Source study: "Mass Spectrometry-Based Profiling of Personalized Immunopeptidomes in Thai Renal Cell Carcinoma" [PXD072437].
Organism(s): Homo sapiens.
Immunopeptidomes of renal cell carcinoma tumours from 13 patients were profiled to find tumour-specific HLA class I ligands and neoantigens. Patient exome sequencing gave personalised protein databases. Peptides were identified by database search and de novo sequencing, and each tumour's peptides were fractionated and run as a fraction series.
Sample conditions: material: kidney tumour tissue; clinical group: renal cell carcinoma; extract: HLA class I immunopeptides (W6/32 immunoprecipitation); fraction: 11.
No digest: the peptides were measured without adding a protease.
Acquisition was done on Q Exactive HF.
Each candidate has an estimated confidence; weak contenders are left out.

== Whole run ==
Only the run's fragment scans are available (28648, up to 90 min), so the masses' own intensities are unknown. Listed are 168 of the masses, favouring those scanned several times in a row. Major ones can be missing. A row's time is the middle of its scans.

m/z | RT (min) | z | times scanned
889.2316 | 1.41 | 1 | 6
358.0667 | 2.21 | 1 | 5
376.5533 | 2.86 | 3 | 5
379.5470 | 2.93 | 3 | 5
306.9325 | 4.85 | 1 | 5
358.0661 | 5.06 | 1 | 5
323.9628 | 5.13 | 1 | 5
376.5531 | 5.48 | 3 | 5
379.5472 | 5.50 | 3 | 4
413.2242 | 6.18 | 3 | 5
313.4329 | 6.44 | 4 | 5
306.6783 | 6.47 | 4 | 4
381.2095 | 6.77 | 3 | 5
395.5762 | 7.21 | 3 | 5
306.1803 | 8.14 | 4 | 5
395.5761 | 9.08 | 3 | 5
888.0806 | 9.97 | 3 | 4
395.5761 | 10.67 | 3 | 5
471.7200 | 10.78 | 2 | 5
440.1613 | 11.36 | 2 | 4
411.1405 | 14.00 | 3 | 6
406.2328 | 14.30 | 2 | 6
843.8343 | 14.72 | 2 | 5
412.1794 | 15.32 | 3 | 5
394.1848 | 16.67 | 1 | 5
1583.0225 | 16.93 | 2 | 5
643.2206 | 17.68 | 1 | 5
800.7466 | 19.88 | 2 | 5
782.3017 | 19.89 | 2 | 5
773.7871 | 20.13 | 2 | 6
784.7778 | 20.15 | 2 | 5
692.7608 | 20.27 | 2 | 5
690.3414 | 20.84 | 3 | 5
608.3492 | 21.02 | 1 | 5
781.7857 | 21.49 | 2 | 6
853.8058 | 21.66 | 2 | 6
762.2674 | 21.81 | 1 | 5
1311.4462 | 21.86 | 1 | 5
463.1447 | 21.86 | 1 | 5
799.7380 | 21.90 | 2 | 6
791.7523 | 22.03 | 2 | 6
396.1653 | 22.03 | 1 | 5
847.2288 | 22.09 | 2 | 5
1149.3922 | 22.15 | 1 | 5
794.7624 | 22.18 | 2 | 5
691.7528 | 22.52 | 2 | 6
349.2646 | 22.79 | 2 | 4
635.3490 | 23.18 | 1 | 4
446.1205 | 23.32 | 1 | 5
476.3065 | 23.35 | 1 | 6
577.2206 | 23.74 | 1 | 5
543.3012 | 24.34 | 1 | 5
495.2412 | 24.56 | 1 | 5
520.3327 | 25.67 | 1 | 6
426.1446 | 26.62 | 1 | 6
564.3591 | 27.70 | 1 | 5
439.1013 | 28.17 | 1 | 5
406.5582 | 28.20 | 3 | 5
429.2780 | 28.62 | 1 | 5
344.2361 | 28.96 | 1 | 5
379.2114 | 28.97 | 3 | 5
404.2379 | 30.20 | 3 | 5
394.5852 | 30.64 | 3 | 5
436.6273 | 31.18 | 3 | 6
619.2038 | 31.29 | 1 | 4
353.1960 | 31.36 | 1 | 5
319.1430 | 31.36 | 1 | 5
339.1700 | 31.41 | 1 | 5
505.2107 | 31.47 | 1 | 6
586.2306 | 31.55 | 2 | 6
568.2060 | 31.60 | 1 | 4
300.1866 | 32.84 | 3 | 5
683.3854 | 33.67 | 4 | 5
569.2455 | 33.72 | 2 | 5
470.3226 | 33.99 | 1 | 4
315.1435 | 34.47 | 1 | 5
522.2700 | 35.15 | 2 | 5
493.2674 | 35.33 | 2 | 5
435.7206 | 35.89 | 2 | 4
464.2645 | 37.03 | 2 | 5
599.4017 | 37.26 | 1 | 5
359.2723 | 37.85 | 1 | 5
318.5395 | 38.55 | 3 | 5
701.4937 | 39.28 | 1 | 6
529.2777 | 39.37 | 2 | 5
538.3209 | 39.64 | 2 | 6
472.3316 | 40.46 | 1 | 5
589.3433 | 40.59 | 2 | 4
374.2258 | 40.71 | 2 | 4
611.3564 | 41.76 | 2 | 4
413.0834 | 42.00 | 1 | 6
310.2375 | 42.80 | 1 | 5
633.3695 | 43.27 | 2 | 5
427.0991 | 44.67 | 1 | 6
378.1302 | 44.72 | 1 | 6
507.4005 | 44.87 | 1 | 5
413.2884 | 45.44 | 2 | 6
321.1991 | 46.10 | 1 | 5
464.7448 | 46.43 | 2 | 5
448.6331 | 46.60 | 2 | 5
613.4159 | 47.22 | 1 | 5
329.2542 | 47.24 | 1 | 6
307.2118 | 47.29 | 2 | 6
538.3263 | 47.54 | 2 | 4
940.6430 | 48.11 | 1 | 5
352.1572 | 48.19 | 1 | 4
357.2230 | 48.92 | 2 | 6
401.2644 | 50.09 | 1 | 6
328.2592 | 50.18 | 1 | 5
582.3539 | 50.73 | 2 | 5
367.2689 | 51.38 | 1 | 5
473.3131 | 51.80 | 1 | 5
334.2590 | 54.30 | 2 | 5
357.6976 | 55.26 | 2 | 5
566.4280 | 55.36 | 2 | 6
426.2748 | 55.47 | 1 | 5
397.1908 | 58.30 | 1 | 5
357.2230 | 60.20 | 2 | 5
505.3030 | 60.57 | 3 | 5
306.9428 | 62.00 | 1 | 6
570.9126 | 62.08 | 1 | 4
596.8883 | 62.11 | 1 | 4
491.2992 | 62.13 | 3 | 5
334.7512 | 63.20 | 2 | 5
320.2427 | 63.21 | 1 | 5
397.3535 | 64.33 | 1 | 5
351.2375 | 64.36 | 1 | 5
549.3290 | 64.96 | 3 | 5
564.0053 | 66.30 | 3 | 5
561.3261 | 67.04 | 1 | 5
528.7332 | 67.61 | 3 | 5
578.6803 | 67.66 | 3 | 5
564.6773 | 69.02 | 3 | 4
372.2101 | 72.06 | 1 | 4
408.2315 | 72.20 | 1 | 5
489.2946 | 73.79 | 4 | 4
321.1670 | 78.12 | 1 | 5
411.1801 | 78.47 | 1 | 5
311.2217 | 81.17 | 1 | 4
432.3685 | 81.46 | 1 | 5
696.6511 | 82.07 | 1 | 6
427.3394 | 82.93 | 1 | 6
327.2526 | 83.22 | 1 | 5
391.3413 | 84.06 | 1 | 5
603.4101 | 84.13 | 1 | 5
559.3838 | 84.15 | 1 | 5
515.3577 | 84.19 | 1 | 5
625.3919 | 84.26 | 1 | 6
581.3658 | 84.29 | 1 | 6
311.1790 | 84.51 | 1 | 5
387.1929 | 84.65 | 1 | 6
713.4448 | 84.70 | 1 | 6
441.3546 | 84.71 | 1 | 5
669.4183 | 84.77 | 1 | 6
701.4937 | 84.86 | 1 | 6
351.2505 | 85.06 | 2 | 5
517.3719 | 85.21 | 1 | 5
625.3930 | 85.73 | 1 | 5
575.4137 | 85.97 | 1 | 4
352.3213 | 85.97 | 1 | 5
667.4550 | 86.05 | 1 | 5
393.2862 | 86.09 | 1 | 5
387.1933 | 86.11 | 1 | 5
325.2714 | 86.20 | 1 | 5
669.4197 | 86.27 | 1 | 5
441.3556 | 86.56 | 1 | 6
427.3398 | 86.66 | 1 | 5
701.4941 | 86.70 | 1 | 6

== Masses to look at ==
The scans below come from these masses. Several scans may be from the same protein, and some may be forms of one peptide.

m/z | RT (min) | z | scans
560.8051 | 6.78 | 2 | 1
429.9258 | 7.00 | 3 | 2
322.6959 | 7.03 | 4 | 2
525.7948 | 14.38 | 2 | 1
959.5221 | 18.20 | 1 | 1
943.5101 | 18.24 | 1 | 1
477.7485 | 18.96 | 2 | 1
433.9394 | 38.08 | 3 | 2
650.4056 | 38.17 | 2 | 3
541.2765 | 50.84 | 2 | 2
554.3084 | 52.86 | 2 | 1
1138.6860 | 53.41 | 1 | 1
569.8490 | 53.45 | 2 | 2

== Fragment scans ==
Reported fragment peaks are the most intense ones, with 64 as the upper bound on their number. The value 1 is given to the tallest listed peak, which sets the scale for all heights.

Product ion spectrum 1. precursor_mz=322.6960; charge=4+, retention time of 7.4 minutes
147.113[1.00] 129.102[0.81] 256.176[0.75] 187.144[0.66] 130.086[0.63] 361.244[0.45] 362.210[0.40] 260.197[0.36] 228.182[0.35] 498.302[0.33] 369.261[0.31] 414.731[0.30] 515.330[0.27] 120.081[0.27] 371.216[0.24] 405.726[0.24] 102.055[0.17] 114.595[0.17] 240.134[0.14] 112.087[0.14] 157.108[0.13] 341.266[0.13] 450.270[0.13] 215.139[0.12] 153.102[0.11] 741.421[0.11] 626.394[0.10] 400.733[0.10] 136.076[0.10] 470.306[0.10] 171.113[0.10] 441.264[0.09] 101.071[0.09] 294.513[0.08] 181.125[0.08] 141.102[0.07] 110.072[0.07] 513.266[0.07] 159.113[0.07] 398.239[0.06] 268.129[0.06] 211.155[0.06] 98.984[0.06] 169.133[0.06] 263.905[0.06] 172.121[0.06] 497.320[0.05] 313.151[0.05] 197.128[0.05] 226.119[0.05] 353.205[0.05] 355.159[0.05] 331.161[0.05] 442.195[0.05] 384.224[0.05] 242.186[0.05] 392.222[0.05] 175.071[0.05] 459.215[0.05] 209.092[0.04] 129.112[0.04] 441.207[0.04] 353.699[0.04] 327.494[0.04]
Peak annotations: 147.11: y1 +K | 260.20: y2 +L | 361.24: y3 +T | 181.13: y3++ | 256.18: b2 +RV | 369.26: b3 +L | 498.30: b4 +E | 626.39: b5 +K | 741.42: b6 +D | 371.22: b6++ | 414.73: b7++ +S | 129.10: y1-H2O | 130.09: y1-NH3 | 242.19: y2-H2O | 172.12: y3-H2O++ | 120.08: b2-NH3++ | 362.21: b6-H2O++ | 405.73: b7-H2O++ | 129.11: a1 | 228.18: a2 | 341.27: a3 | 470.31: a4 | 187.14: int TL-CO | 197.13: int TL-H2O | 215.14: int TL | 313.15: int KDS-H2O | 331.16: int KDS | 102.06: immonium E | 112.09: immonium R-NH3
Sequence: RVLEKDSVTLK
Estimated confidence: 0.99

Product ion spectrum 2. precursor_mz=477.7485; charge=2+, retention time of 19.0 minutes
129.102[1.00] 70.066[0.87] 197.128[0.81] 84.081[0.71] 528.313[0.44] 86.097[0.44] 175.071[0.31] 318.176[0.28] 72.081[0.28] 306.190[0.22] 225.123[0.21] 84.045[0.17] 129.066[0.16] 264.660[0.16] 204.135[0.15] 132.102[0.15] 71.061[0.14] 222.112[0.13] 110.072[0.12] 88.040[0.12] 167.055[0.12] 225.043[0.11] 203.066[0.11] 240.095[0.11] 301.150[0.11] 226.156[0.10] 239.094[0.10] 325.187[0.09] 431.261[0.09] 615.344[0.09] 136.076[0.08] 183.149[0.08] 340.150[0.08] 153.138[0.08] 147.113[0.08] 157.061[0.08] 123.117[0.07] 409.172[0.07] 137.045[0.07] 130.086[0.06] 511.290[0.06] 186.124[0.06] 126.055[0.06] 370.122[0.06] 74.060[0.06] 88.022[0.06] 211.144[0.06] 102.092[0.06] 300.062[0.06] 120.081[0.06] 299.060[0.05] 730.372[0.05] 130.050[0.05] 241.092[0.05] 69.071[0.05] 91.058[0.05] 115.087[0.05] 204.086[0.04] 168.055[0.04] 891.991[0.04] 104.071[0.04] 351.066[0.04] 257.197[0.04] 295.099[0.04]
Peak annotations: 147.11: y1 +K | 204.14: y2 +G | 318.18: y3 +N | 431.26: y4 +L | 528.31: y5 +P | 264.66: y5++ | 615.34: y6 +S | 730.37: y7 +D | 225.12: b2 +(-17.03)-QI | 340.15: b3 +D | 129.10: y1-H2O | 130.09: y1-NH3 | 186.12: y2-H2O | 301.15: y3-NH3 | 511.29: y5-NH3 | 409.17: b4-H2O | 84.05: a1 | 197.13: a2 | 175.07: int DS-CO | 183.15: int PL-CO | 203.07: int DS | 211.14: int PL | 325.19: int PLN | 70.07: immonium P | 84.08: immonium K-NH3 | 86.10: immonium L/I | 88.04: immonium D
Sequence: (-17.03)-QIDSPLNGK
Estimated confidence: 0.99

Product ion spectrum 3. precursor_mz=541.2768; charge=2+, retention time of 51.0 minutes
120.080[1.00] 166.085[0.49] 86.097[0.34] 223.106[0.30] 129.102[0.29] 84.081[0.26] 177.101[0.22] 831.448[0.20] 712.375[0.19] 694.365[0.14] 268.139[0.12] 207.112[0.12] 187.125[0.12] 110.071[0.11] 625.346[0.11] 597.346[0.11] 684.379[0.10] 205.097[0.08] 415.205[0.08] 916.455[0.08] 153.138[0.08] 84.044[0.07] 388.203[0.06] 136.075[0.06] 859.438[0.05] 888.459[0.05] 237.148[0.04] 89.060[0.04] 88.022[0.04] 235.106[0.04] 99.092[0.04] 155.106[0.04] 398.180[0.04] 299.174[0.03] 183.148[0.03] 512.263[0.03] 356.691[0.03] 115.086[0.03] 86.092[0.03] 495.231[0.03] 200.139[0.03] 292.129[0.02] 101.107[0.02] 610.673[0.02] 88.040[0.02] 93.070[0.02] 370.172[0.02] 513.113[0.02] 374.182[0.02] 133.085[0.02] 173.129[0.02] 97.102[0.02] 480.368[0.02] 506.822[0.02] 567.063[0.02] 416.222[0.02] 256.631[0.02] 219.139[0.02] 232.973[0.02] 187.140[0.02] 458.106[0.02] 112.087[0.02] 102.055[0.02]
Peak annotations: 166.09: y1 +F | 223.11: y2 +G | 370.17: y3 +F | 268.14: b2 +(-17.03)-QR | 415.21: b3 +F | 512.26: b4 +P | 256.63: b4++ | 625.35: b5 +L | 712.38: b6 +S | 356.69: b6++ | 859.44: b7 +F | 916.46: b8 +G | 205.10: y2-H2O | 398.18: b3-NH3 | 495.23: b4-NH3 | 694.37: b6-H2O | 84.04: a1 | 597.35: a5 | 684.38: a6 | 831.45: a7 | 207.11: int SF-CO | 235.11: int SF | 292.13: int SFG | 86.10: immonium L/I | 112.09: immonium R-NH3 | 120.08: immonium F
Sequence: (-17.03)-QRFPLSFGF
Estimated confidence: 0.90

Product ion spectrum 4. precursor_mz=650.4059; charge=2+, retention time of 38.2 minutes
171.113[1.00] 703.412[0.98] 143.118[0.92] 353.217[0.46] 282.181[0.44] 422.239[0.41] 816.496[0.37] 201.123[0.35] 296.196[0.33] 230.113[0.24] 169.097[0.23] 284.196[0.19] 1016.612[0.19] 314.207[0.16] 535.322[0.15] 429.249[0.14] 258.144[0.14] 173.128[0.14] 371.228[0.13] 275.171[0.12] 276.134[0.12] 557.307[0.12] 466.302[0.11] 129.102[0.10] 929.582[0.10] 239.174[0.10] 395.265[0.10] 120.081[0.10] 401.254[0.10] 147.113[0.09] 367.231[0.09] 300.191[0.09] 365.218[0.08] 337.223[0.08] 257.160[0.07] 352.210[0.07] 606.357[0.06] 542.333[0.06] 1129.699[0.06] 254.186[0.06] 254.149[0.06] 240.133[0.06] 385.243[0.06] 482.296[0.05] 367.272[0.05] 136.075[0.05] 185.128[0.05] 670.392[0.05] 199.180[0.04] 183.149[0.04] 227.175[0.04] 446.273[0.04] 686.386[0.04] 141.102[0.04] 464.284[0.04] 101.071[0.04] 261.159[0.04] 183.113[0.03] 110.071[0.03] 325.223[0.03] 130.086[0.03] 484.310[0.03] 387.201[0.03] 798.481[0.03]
Peak annotations: 147.11: y1 +K | 275.17: y2 +Q | 422.24: y3 +F | 535.32: y4 +I | 606.36: y5 +A | 703.41: y6 +P | 352.21: y6++ | 816.50: y7 +L | 929.58: y8 +I | 1016.61: y9 +S | 1129.70: y10 +L | 171.11: b2 +AV | 284.20: b3 +L | 371.23: b4 +S | 484.31: b5 +I | 129.10: y1-H2O | 130.09: y1-NH3 | 257.16: y2-H2O | 258.14: y2-NH3 | 686.39: y6-NH3 | 353.22: b4-H2O | 466.30: b5-H2O | 143.12: a2 | 141.10: int PA-CO | 169.10: int PA | 173.13: int LS-CO | 183.11: int LS-H2O | 185.13: int AI | 199.18: int IL-CO | 201.12: int LS | 227.18: int IL | 261.16: int IF | 276.13: int FQ | 282.18: int LPA | 296.20: int LSI-H2O | 300.19: int VLS | 314.21: int LSI | 395.27: int ILPA | 429.25: int PAIF | 557.31: int PAIFQ | 101.07: immonium Q | 120.08: immonium F
Sequence: AVLSILPAIFQK
Estimated confidence: 0.99

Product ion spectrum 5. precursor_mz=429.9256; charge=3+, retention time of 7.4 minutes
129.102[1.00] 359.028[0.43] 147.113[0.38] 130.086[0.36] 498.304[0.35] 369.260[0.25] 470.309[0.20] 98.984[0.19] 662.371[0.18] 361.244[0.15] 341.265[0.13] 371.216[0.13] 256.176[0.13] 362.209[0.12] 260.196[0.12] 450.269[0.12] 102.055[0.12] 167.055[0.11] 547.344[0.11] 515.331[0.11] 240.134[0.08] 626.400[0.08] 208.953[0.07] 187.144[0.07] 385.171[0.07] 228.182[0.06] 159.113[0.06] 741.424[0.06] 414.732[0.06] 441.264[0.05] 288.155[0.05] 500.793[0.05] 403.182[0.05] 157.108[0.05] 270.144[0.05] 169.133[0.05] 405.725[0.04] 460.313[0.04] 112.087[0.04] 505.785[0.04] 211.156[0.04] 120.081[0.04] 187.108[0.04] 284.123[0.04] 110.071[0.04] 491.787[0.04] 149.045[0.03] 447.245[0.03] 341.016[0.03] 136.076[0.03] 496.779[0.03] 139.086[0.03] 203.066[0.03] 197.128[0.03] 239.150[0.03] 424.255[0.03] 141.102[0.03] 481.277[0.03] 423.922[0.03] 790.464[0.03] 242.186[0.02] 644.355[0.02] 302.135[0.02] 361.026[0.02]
Same neutral mass as scan 1, in a different charge state and at about the same time. The peaks in common include scan 1's b4, b5, b6, b6++, b7++, y1, y2 and y3.
Peak annotations: 147.11: y1 +K | 260.20: y2 +L | 361.24: y3 +T | 460.31: y4 +V | 547.34: y5 +S | 662.37: y6 +D | 790.46: y7 +K | 256.18: b2 +RV | 369.26: b3 +L | 498.30: b4 +E | 626.40: b5 +K | 741.42: b6 +D | 371.22: b6++ | 414.73: b7++ +S | 129.10: y1-H2O | 130.09: y1-NH3 | 242.19: y2-H2O | 644.36: y6-H2O | 239.15: b2-NH3 | 120.08: b2-NH3++ | 481.28: b4-NH3 | 362.21: b6-H2O++ | 405.73: b7-H2O++ | 505.79: b9-H2O++ | 228.18: a2 | 341.27: a3 | 470.31: a4 | 423.92: precursor-H2O+++ | 159.11: int SV-CO | 187.11: int SV | 203.07: int DS | 270.14: int SVT-H2O | 284.12: int DSV-H2O | 288.16: int SVT | 302.14: int DSV | 403.18: int DSVT | 102.06: immonium E | 112.09: immonium R-NH3 | 424.26: precursor-H2O+++ 13C
Sequence: RVLEKDSVTLK
Estimated confidence: 0.99

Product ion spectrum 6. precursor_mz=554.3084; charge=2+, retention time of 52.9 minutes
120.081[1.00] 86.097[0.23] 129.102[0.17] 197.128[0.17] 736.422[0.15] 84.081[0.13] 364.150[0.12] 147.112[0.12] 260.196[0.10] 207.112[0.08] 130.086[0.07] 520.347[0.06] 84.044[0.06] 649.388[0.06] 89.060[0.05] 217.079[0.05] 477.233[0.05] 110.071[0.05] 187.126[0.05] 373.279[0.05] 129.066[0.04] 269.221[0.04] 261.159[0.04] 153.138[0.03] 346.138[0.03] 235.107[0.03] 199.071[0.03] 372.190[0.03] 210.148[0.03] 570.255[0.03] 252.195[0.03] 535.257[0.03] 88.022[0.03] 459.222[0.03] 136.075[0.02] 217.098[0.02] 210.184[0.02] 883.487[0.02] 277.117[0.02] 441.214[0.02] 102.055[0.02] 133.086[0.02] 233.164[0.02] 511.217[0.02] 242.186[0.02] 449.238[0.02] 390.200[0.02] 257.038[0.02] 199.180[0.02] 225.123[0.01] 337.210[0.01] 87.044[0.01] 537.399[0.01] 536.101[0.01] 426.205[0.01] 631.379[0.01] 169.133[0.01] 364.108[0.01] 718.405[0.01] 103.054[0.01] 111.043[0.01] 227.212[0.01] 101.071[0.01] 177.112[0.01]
Peak annotations: 147.11: y1 +K | 260.20: y2 +L | 373.28: y3 +L | 520.35: y4 +F | 649.39: y5 +E | 736.42: y6 +S | 883.49: y7 +F | 225.12: b2 +(-17.03)-QI | 372.19: b3 +F | 459.22: b4 +S | 129.10: y1-H2O | 130.09: y1-NH3 | 242.19: y2-H2O | 631.38: y5-H2O | 718.41: y6-H2O | 207.11: b2-H2O | 441.21: b4-H2O | 570.26: b5-H2O | 84.04: a1 | 197.13: a2 | 199.07: int SE-H2O | 217.08: int SE | 217.10: int FS-H2O | 233.16: int IF-CO | 235.11: int FS | 261.16: int IF | 277.12: int EF | 346.14: int FSE-H2O | 364.15: int FSE | 390.20: int EFL | 477.23: int IFSE | 511.22: int FSEF | 84.08: immonium K-NH3 | 86.10: immonium L/I | 101.07: immonium Q | 102.06: immonium E | 120.08: immonium F
Sequence: (-17.03)-QIFSEFLLK
Estimated confidence: 0.99

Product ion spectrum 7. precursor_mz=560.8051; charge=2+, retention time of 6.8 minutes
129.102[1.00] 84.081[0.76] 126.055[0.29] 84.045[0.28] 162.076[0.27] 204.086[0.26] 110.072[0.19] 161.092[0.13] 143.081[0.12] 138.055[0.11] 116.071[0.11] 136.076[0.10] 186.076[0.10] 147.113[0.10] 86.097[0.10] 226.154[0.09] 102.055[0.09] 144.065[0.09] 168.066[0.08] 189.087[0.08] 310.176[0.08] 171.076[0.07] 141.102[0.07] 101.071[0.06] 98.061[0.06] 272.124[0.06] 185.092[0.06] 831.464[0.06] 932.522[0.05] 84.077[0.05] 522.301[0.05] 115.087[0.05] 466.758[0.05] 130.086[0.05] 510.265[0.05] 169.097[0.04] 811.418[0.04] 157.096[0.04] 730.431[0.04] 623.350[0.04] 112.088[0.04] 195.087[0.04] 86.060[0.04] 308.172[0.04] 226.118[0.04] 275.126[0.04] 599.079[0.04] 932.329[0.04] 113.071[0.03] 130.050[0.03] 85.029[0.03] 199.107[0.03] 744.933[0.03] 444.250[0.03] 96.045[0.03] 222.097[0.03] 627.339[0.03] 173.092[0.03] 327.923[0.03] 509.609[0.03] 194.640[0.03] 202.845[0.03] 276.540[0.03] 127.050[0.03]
Peak annotations: none
Sequence: unknown

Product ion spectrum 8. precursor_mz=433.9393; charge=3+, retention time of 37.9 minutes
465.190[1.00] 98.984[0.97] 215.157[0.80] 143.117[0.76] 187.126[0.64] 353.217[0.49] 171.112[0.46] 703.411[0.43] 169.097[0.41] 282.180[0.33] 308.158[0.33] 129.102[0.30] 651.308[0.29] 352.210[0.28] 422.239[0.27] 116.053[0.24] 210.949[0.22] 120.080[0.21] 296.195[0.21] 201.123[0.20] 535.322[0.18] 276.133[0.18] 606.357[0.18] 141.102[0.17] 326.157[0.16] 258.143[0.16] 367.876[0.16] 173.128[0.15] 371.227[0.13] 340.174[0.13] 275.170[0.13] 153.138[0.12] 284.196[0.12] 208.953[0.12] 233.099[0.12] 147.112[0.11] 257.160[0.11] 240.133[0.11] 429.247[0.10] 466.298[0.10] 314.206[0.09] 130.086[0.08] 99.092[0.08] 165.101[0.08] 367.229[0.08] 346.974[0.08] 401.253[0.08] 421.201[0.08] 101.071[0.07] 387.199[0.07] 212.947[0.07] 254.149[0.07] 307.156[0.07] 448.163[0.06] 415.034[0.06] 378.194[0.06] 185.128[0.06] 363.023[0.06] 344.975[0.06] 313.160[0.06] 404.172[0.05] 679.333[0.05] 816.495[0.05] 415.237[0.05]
Same neutral mass as scan 4, in a different charge state and at about the same time. The peaks in common include scan 4's y1, y2, y3, y4, y5, y6, y6++ and y7.
Peak annotations: 147.11: y1 +K | 275.17: y2 +Q | 422.24: y3 +F | 535.32: y4 +I | 606.36: y5 +A | 703.41: y6 +P | 352.21: y6++ | 816.50: y7 +L | 171.11: b2 +AV | 284.20: b3 +L | 371.23: b4 +S | 129.10: y1-H2O | 130.09: y1-NH3 | 257.16: y2-H2O | 258.14: y2-NH3 | 353.22: b4-H2O | 466.30: b5-H2O | 143.12: a2 | 282.18: int LPA | 296.20: int LSI-H2O | 314.21: int LSI | 429.25: int PAIF | 101.07: immonium Q | 120.08: immonium F
Sequence: AVLSILPAIFQK
Estimated confidence: 0.99

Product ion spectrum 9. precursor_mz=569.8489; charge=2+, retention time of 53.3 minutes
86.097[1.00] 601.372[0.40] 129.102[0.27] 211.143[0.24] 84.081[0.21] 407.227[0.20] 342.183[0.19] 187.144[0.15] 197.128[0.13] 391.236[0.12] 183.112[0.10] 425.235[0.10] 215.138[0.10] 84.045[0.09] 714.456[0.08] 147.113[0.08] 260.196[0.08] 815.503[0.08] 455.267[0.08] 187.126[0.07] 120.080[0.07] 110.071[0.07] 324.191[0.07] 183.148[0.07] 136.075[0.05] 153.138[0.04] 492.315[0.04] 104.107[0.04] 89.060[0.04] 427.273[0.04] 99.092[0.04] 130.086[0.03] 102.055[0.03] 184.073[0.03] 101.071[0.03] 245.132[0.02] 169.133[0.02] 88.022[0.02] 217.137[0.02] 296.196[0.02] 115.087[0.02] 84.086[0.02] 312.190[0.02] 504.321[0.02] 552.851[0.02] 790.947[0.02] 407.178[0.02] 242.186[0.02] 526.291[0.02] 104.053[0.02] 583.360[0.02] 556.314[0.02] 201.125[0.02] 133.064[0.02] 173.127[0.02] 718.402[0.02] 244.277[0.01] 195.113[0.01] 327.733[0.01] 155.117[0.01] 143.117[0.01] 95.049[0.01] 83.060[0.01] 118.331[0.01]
Peak annotations: 147.11: y1 +K | 260.20: y2 +L | 391.24: y3 +M | 504.32: y4 +L | 601.37: y5 +P | 714.46: y6 +L | 815.50: y7 +T | 324.19: b3 +(-17.03)-QVL | 425.24: b4 +T | 129.10: y1-H2O | 130.09: y1-NH3 | 242.19: y2-H2O | 407.23: b4-H2O | 84.05: a1 | 183.11: a2 | 296.20: a3 | 183.15: int LP-CO | 187.14: int LT-CO | 197.13: int LT-H2O | 211.14: int LP | 215.14: int LT | 217.14: int LM-CO | 245.13: int LM | 312.19: int TLP | 342.18: int PLM | 455.27: int LPLM | 84.08: immonium K-NH3 | 86.10: immonium L/I | 101.07: immonium Q | 104.05: immonium M
Sequence: (-17.03)-QVLTLPLMLK
Estimated confidence: 0.99

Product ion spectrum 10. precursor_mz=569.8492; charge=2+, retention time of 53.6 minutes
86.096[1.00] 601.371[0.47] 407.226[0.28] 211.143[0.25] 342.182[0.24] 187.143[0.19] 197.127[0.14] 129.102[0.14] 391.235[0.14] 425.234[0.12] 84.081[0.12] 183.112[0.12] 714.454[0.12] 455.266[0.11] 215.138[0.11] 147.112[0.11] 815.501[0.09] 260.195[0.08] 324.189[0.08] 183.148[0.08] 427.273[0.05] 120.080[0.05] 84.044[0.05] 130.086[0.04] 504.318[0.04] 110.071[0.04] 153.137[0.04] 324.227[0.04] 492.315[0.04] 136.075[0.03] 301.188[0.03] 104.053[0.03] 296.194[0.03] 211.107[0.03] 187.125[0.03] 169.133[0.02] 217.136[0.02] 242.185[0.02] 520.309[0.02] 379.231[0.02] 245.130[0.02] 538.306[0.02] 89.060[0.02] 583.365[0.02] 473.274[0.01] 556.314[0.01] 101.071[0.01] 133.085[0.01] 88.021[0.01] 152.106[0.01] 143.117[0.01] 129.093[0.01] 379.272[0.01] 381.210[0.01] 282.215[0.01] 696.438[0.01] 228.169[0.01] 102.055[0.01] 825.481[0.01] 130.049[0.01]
Same precursor as scan 9 and at about the same time. Shared peaks include that scan's b4, y1, y2, y3, y4, y5, y6 and y7.
Peak annotations: 147.11: y1 +K | 260.20: y2 +L | 391.24: y3 +M | 504.32: y4 +L | 601.37: y5 +P | 301.19: y5++ | 714.45: y6 +L | 815.50: y7 +T | 211.11: b2 +(-17.03)-QV | 324.19: b3 +L | 425.23: b4 +T | 129.10: y1-H2O | 130.09: y1-NH3 | 242.19: y2-H2O | 407.23: b4-H2O | 520.31: b5-H2O | 84.04: a1 | 183.11: a2 | 296.19: a3 | 183.15: int LP-CO | 187.14: int LT-CO | 197.13: int LT-H2O | 211.14: int LP | 215.14: int LT | 217.14: int LM-CO | 245.13: int LM | 324.23: int LPL | 342.18: int PLM | 455.27: int LPLM | 84.08: immonium K-NH3 | 86.10: immonium L/I | 101.07: immonium Q | 104.05: immonium M
Sequence: (-17.03)-QVLTLPLMLK
Estimated confidence: 0.99

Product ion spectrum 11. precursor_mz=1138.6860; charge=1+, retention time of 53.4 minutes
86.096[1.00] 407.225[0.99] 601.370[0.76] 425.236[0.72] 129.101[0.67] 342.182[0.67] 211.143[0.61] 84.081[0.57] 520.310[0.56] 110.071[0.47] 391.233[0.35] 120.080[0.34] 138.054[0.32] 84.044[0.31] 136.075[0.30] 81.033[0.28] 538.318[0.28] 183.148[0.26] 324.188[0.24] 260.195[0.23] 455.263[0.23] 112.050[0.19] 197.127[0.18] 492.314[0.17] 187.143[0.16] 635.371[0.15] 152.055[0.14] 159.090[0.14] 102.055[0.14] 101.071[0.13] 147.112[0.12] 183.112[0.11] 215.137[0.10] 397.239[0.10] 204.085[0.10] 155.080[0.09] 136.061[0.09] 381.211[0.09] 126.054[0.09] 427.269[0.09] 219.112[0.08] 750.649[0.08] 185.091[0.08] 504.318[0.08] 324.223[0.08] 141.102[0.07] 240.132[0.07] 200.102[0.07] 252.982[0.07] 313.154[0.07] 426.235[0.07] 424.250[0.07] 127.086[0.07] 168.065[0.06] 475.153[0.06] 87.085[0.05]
The same neutral mass as scan 9, at another charge and at about the same time. The peaks in common include scan 9's b3, b4, y1, y2, y3, y4 and y5.
Peak annotations: 147.11: y1 +K | 260.20: y2 +L | 391.23: y3 +M | 504.32: y4 +L | 601.37: y5 +P | 324.19: b3 +(-17.03)-QVL | 425.24: b4 +T | 538.32: b5 +L | 635.37: b6 +P | 129.10: y1-H2O | 520.31: b5-H2O | 84.04: a1 | 183.11: a2 | 397.24: a4 | 342.18: int PLM | 455.26: int LPLM | 84.08: immonium K-NH3 | 86.10: immonium L/I | 101.07: immonium Q
Sequence: (-17.03)-QVLTLPLMLK
Estimated confidence: 0.99

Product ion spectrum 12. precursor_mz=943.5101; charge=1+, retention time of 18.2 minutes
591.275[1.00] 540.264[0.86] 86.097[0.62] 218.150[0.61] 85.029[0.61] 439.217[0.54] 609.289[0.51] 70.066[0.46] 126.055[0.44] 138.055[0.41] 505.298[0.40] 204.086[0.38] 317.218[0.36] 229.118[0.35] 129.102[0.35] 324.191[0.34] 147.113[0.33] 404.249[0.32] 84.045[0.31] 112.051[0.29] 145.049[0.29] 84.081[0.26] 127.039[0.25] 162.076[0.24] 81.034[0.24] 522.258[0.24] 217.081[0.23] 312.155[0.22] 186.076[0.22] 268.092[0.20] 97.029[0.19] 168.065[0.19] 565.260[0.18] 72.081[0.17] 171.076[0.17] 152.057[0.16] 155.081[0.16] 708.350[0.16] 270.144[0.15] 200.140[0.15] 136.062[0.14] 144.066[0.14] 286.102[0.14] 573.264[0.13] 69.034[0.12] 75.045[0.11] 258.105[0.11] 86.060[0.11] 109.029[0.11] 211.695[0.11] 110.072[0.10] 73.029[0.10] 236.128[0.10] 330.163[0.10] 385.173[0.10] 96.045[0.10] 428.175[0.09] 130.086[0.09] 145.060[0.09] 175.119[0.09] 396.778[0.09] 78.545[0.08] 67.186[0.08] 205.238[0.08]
Peak annotations: 147.11: y1 +K | 218.15: y2 +A | 317.22: y3 +V | 404.25: y4 +S | 505.30: y5 +T | 324.19: b3 +(-17.03)-QVL | 439.22: b4 +D | 540.26: b5 +T | 129.10: y1-H2O | 200.14: y2-H2O | 522.26: b5-H2O | 609.29: b6-H2O | 708.35: b7-H2O | 84.05: a1 | 312.16: int LDT-H2O | 330.16: int LDT | 72.08: immonium V | 84.08: immonium K-NH3 | 86.10: immonium L/I
Sequence: (-17.03)-QVLDTSVAK
Estimated confidence: 0.99

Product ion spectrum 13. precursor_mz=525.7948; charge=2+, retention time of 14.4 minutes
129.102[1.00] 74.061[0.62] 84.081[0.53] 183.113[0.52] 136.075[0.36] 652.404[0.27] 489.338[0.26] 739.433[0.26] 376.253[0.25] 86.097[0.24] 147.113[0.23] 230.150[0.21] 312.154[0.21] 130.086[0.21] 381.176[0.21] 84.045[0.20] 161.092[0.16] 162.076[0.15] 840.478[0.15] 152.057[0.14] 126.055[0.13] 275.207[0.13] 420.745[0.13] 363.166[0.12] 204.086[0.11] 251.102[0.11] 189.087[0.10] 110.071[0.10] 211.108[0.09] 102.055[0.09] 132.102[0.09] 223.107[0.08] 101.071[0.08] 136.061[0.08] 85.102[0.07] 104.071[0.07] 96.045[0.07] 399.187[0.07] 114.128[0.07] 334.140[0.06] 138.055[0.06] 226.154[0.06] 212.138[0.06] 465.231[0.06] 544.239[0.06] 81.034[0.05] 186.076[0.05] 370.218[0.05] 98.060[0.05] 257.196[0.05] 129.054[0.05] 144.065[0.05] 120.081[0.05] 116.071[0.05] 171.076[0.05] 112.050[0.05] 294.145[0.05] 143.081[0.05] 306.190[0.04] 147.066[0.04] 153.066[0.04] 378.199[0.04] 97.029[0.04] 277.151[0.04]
Peak annotations: 147.11: y1 +K | 275.21: y2 +K | 376.25: y3 +T | 489.34: y4 +L | 652.40: y5 +Y | 739.43: y6 +S | 370.22: y6++ | 840.48: y7 +T | 420.75: y7++ | 211.11: b2 +(-17.03)-QV | 312.15: b3 +T | 399.19: b4 +S | 129.10: y1-H2O | 130.09: y1-NH3 | 257.20: y2-H2O | 294.15: b3-H2O | 381.18: b4-H2O | 544.24: b5-H2O | 84.05: a1 | 183.11: a2 | 161.09: int TS-CO | 171.08: int TS-H2O | 189.09: int TS | 212.14: int TK-H2O | 223.11: int SY-CO | 230.15: int TK | 251.10: int SY | 378.20: int YLT | 465.23: int TSYL | 74.06: immonium T | 84.08: immonium K-NH3 | 86.10: immonium L/I | 101.07: immonium Q | 136.08: immonium Y
Sequence: (-17.03)-QVTSYLTKK
Estimated confidence: 0.99

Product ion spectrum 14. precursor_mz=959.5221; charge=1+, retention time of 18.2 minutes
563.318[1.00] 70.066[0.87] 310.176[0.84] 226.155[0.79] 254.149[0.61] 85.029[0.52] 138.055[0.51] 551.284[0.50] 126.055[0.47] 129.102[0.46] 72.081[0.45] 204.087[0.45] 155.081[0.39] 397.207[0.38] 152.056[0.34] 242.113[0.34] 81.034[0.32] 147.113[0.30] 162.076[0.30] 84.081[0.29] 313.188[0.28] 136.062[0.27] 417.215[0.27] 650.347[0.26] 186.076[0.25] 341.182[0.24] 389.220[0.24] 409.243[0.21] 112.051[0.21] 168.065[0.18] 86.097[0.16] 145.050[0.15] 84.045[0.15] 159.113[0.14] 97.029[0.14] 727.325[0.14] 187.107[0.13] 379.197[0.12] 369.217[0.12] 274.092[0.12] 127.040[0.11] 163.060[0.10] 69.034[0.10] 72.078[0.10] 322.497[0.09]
Peak annotations: 147.11: y1 +K | 409.24: y3 +VY | 563.32: y5 +PG | 310.18: b3 +(-17.03)-QVV | 397.21: b4 +S | 551.28: b6 +PG | 650.35: b7 +V | 129.10: y1-H2O | 379.20: b4-H2O | 84.05: a1 | 242.11: int SPG | 254.15: int PGV | 341.18: int VSPG | 417.22: int PGVY | 70.07: immonium P | 72.08: immonium V | 84.08: immonium K-NH3
Sequence: (-17.03)-QVVSPGVYK
Estimated confidence: 0.98

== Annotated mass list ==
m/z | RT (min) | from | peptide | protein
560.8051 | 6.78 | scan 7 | not assigned | -
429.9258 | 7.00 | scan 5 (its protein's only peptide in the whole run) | RVLEKDSVTLK | FCGR3A (rests on one peptide)
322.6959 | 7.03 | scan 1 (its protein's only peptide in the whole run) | RVLEKDSVTLK | FCGR3A (rests on one peptide)
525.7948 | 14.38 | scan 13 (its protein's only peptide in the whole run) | (-17.03)-QVTSYLTKK | CNDP2 (rests on one peptide)
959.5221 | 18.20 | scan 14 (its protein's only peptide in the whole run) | (-17.03)-QVVSPGVYK | CIMAP1B (rests on one peptide)
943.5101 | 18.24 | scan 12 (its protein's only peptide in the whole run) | (-17.03)-QVLDTSVAK | RESF1 (rests on one peptide)
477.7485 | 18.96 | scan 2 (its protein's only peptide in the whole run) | (-17.03)-QIDSPLNGK | VCAM1 (rests on one peptide)
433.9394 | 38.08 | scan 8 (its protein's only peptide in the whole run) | AVLSILPAIFQK | TMEM41B (rests on one peptide)
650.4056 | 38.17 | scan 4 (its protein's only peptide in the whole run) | AVLSILPAIFQK | TMEM41B (rests on one peptide)
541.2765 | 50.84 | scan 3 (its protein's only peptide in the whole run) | (-17.03)-QRFPLSFGF | EDEM1 (rests on one peptide)
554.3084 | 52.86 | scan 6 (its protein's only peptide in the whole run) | (-17.03)-QIFSEFLLK | BIRC6 (rests on one peptide)
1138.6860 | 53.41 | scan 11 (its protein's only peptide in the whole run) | (-17.03)-QVLTLPLMLK | CPNE1 (rests on one peptide)
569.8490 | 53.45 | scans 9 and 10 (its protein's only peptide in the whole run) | (-17.03)-QVLTLPLMLK | CPNE1 (rests on one peptide)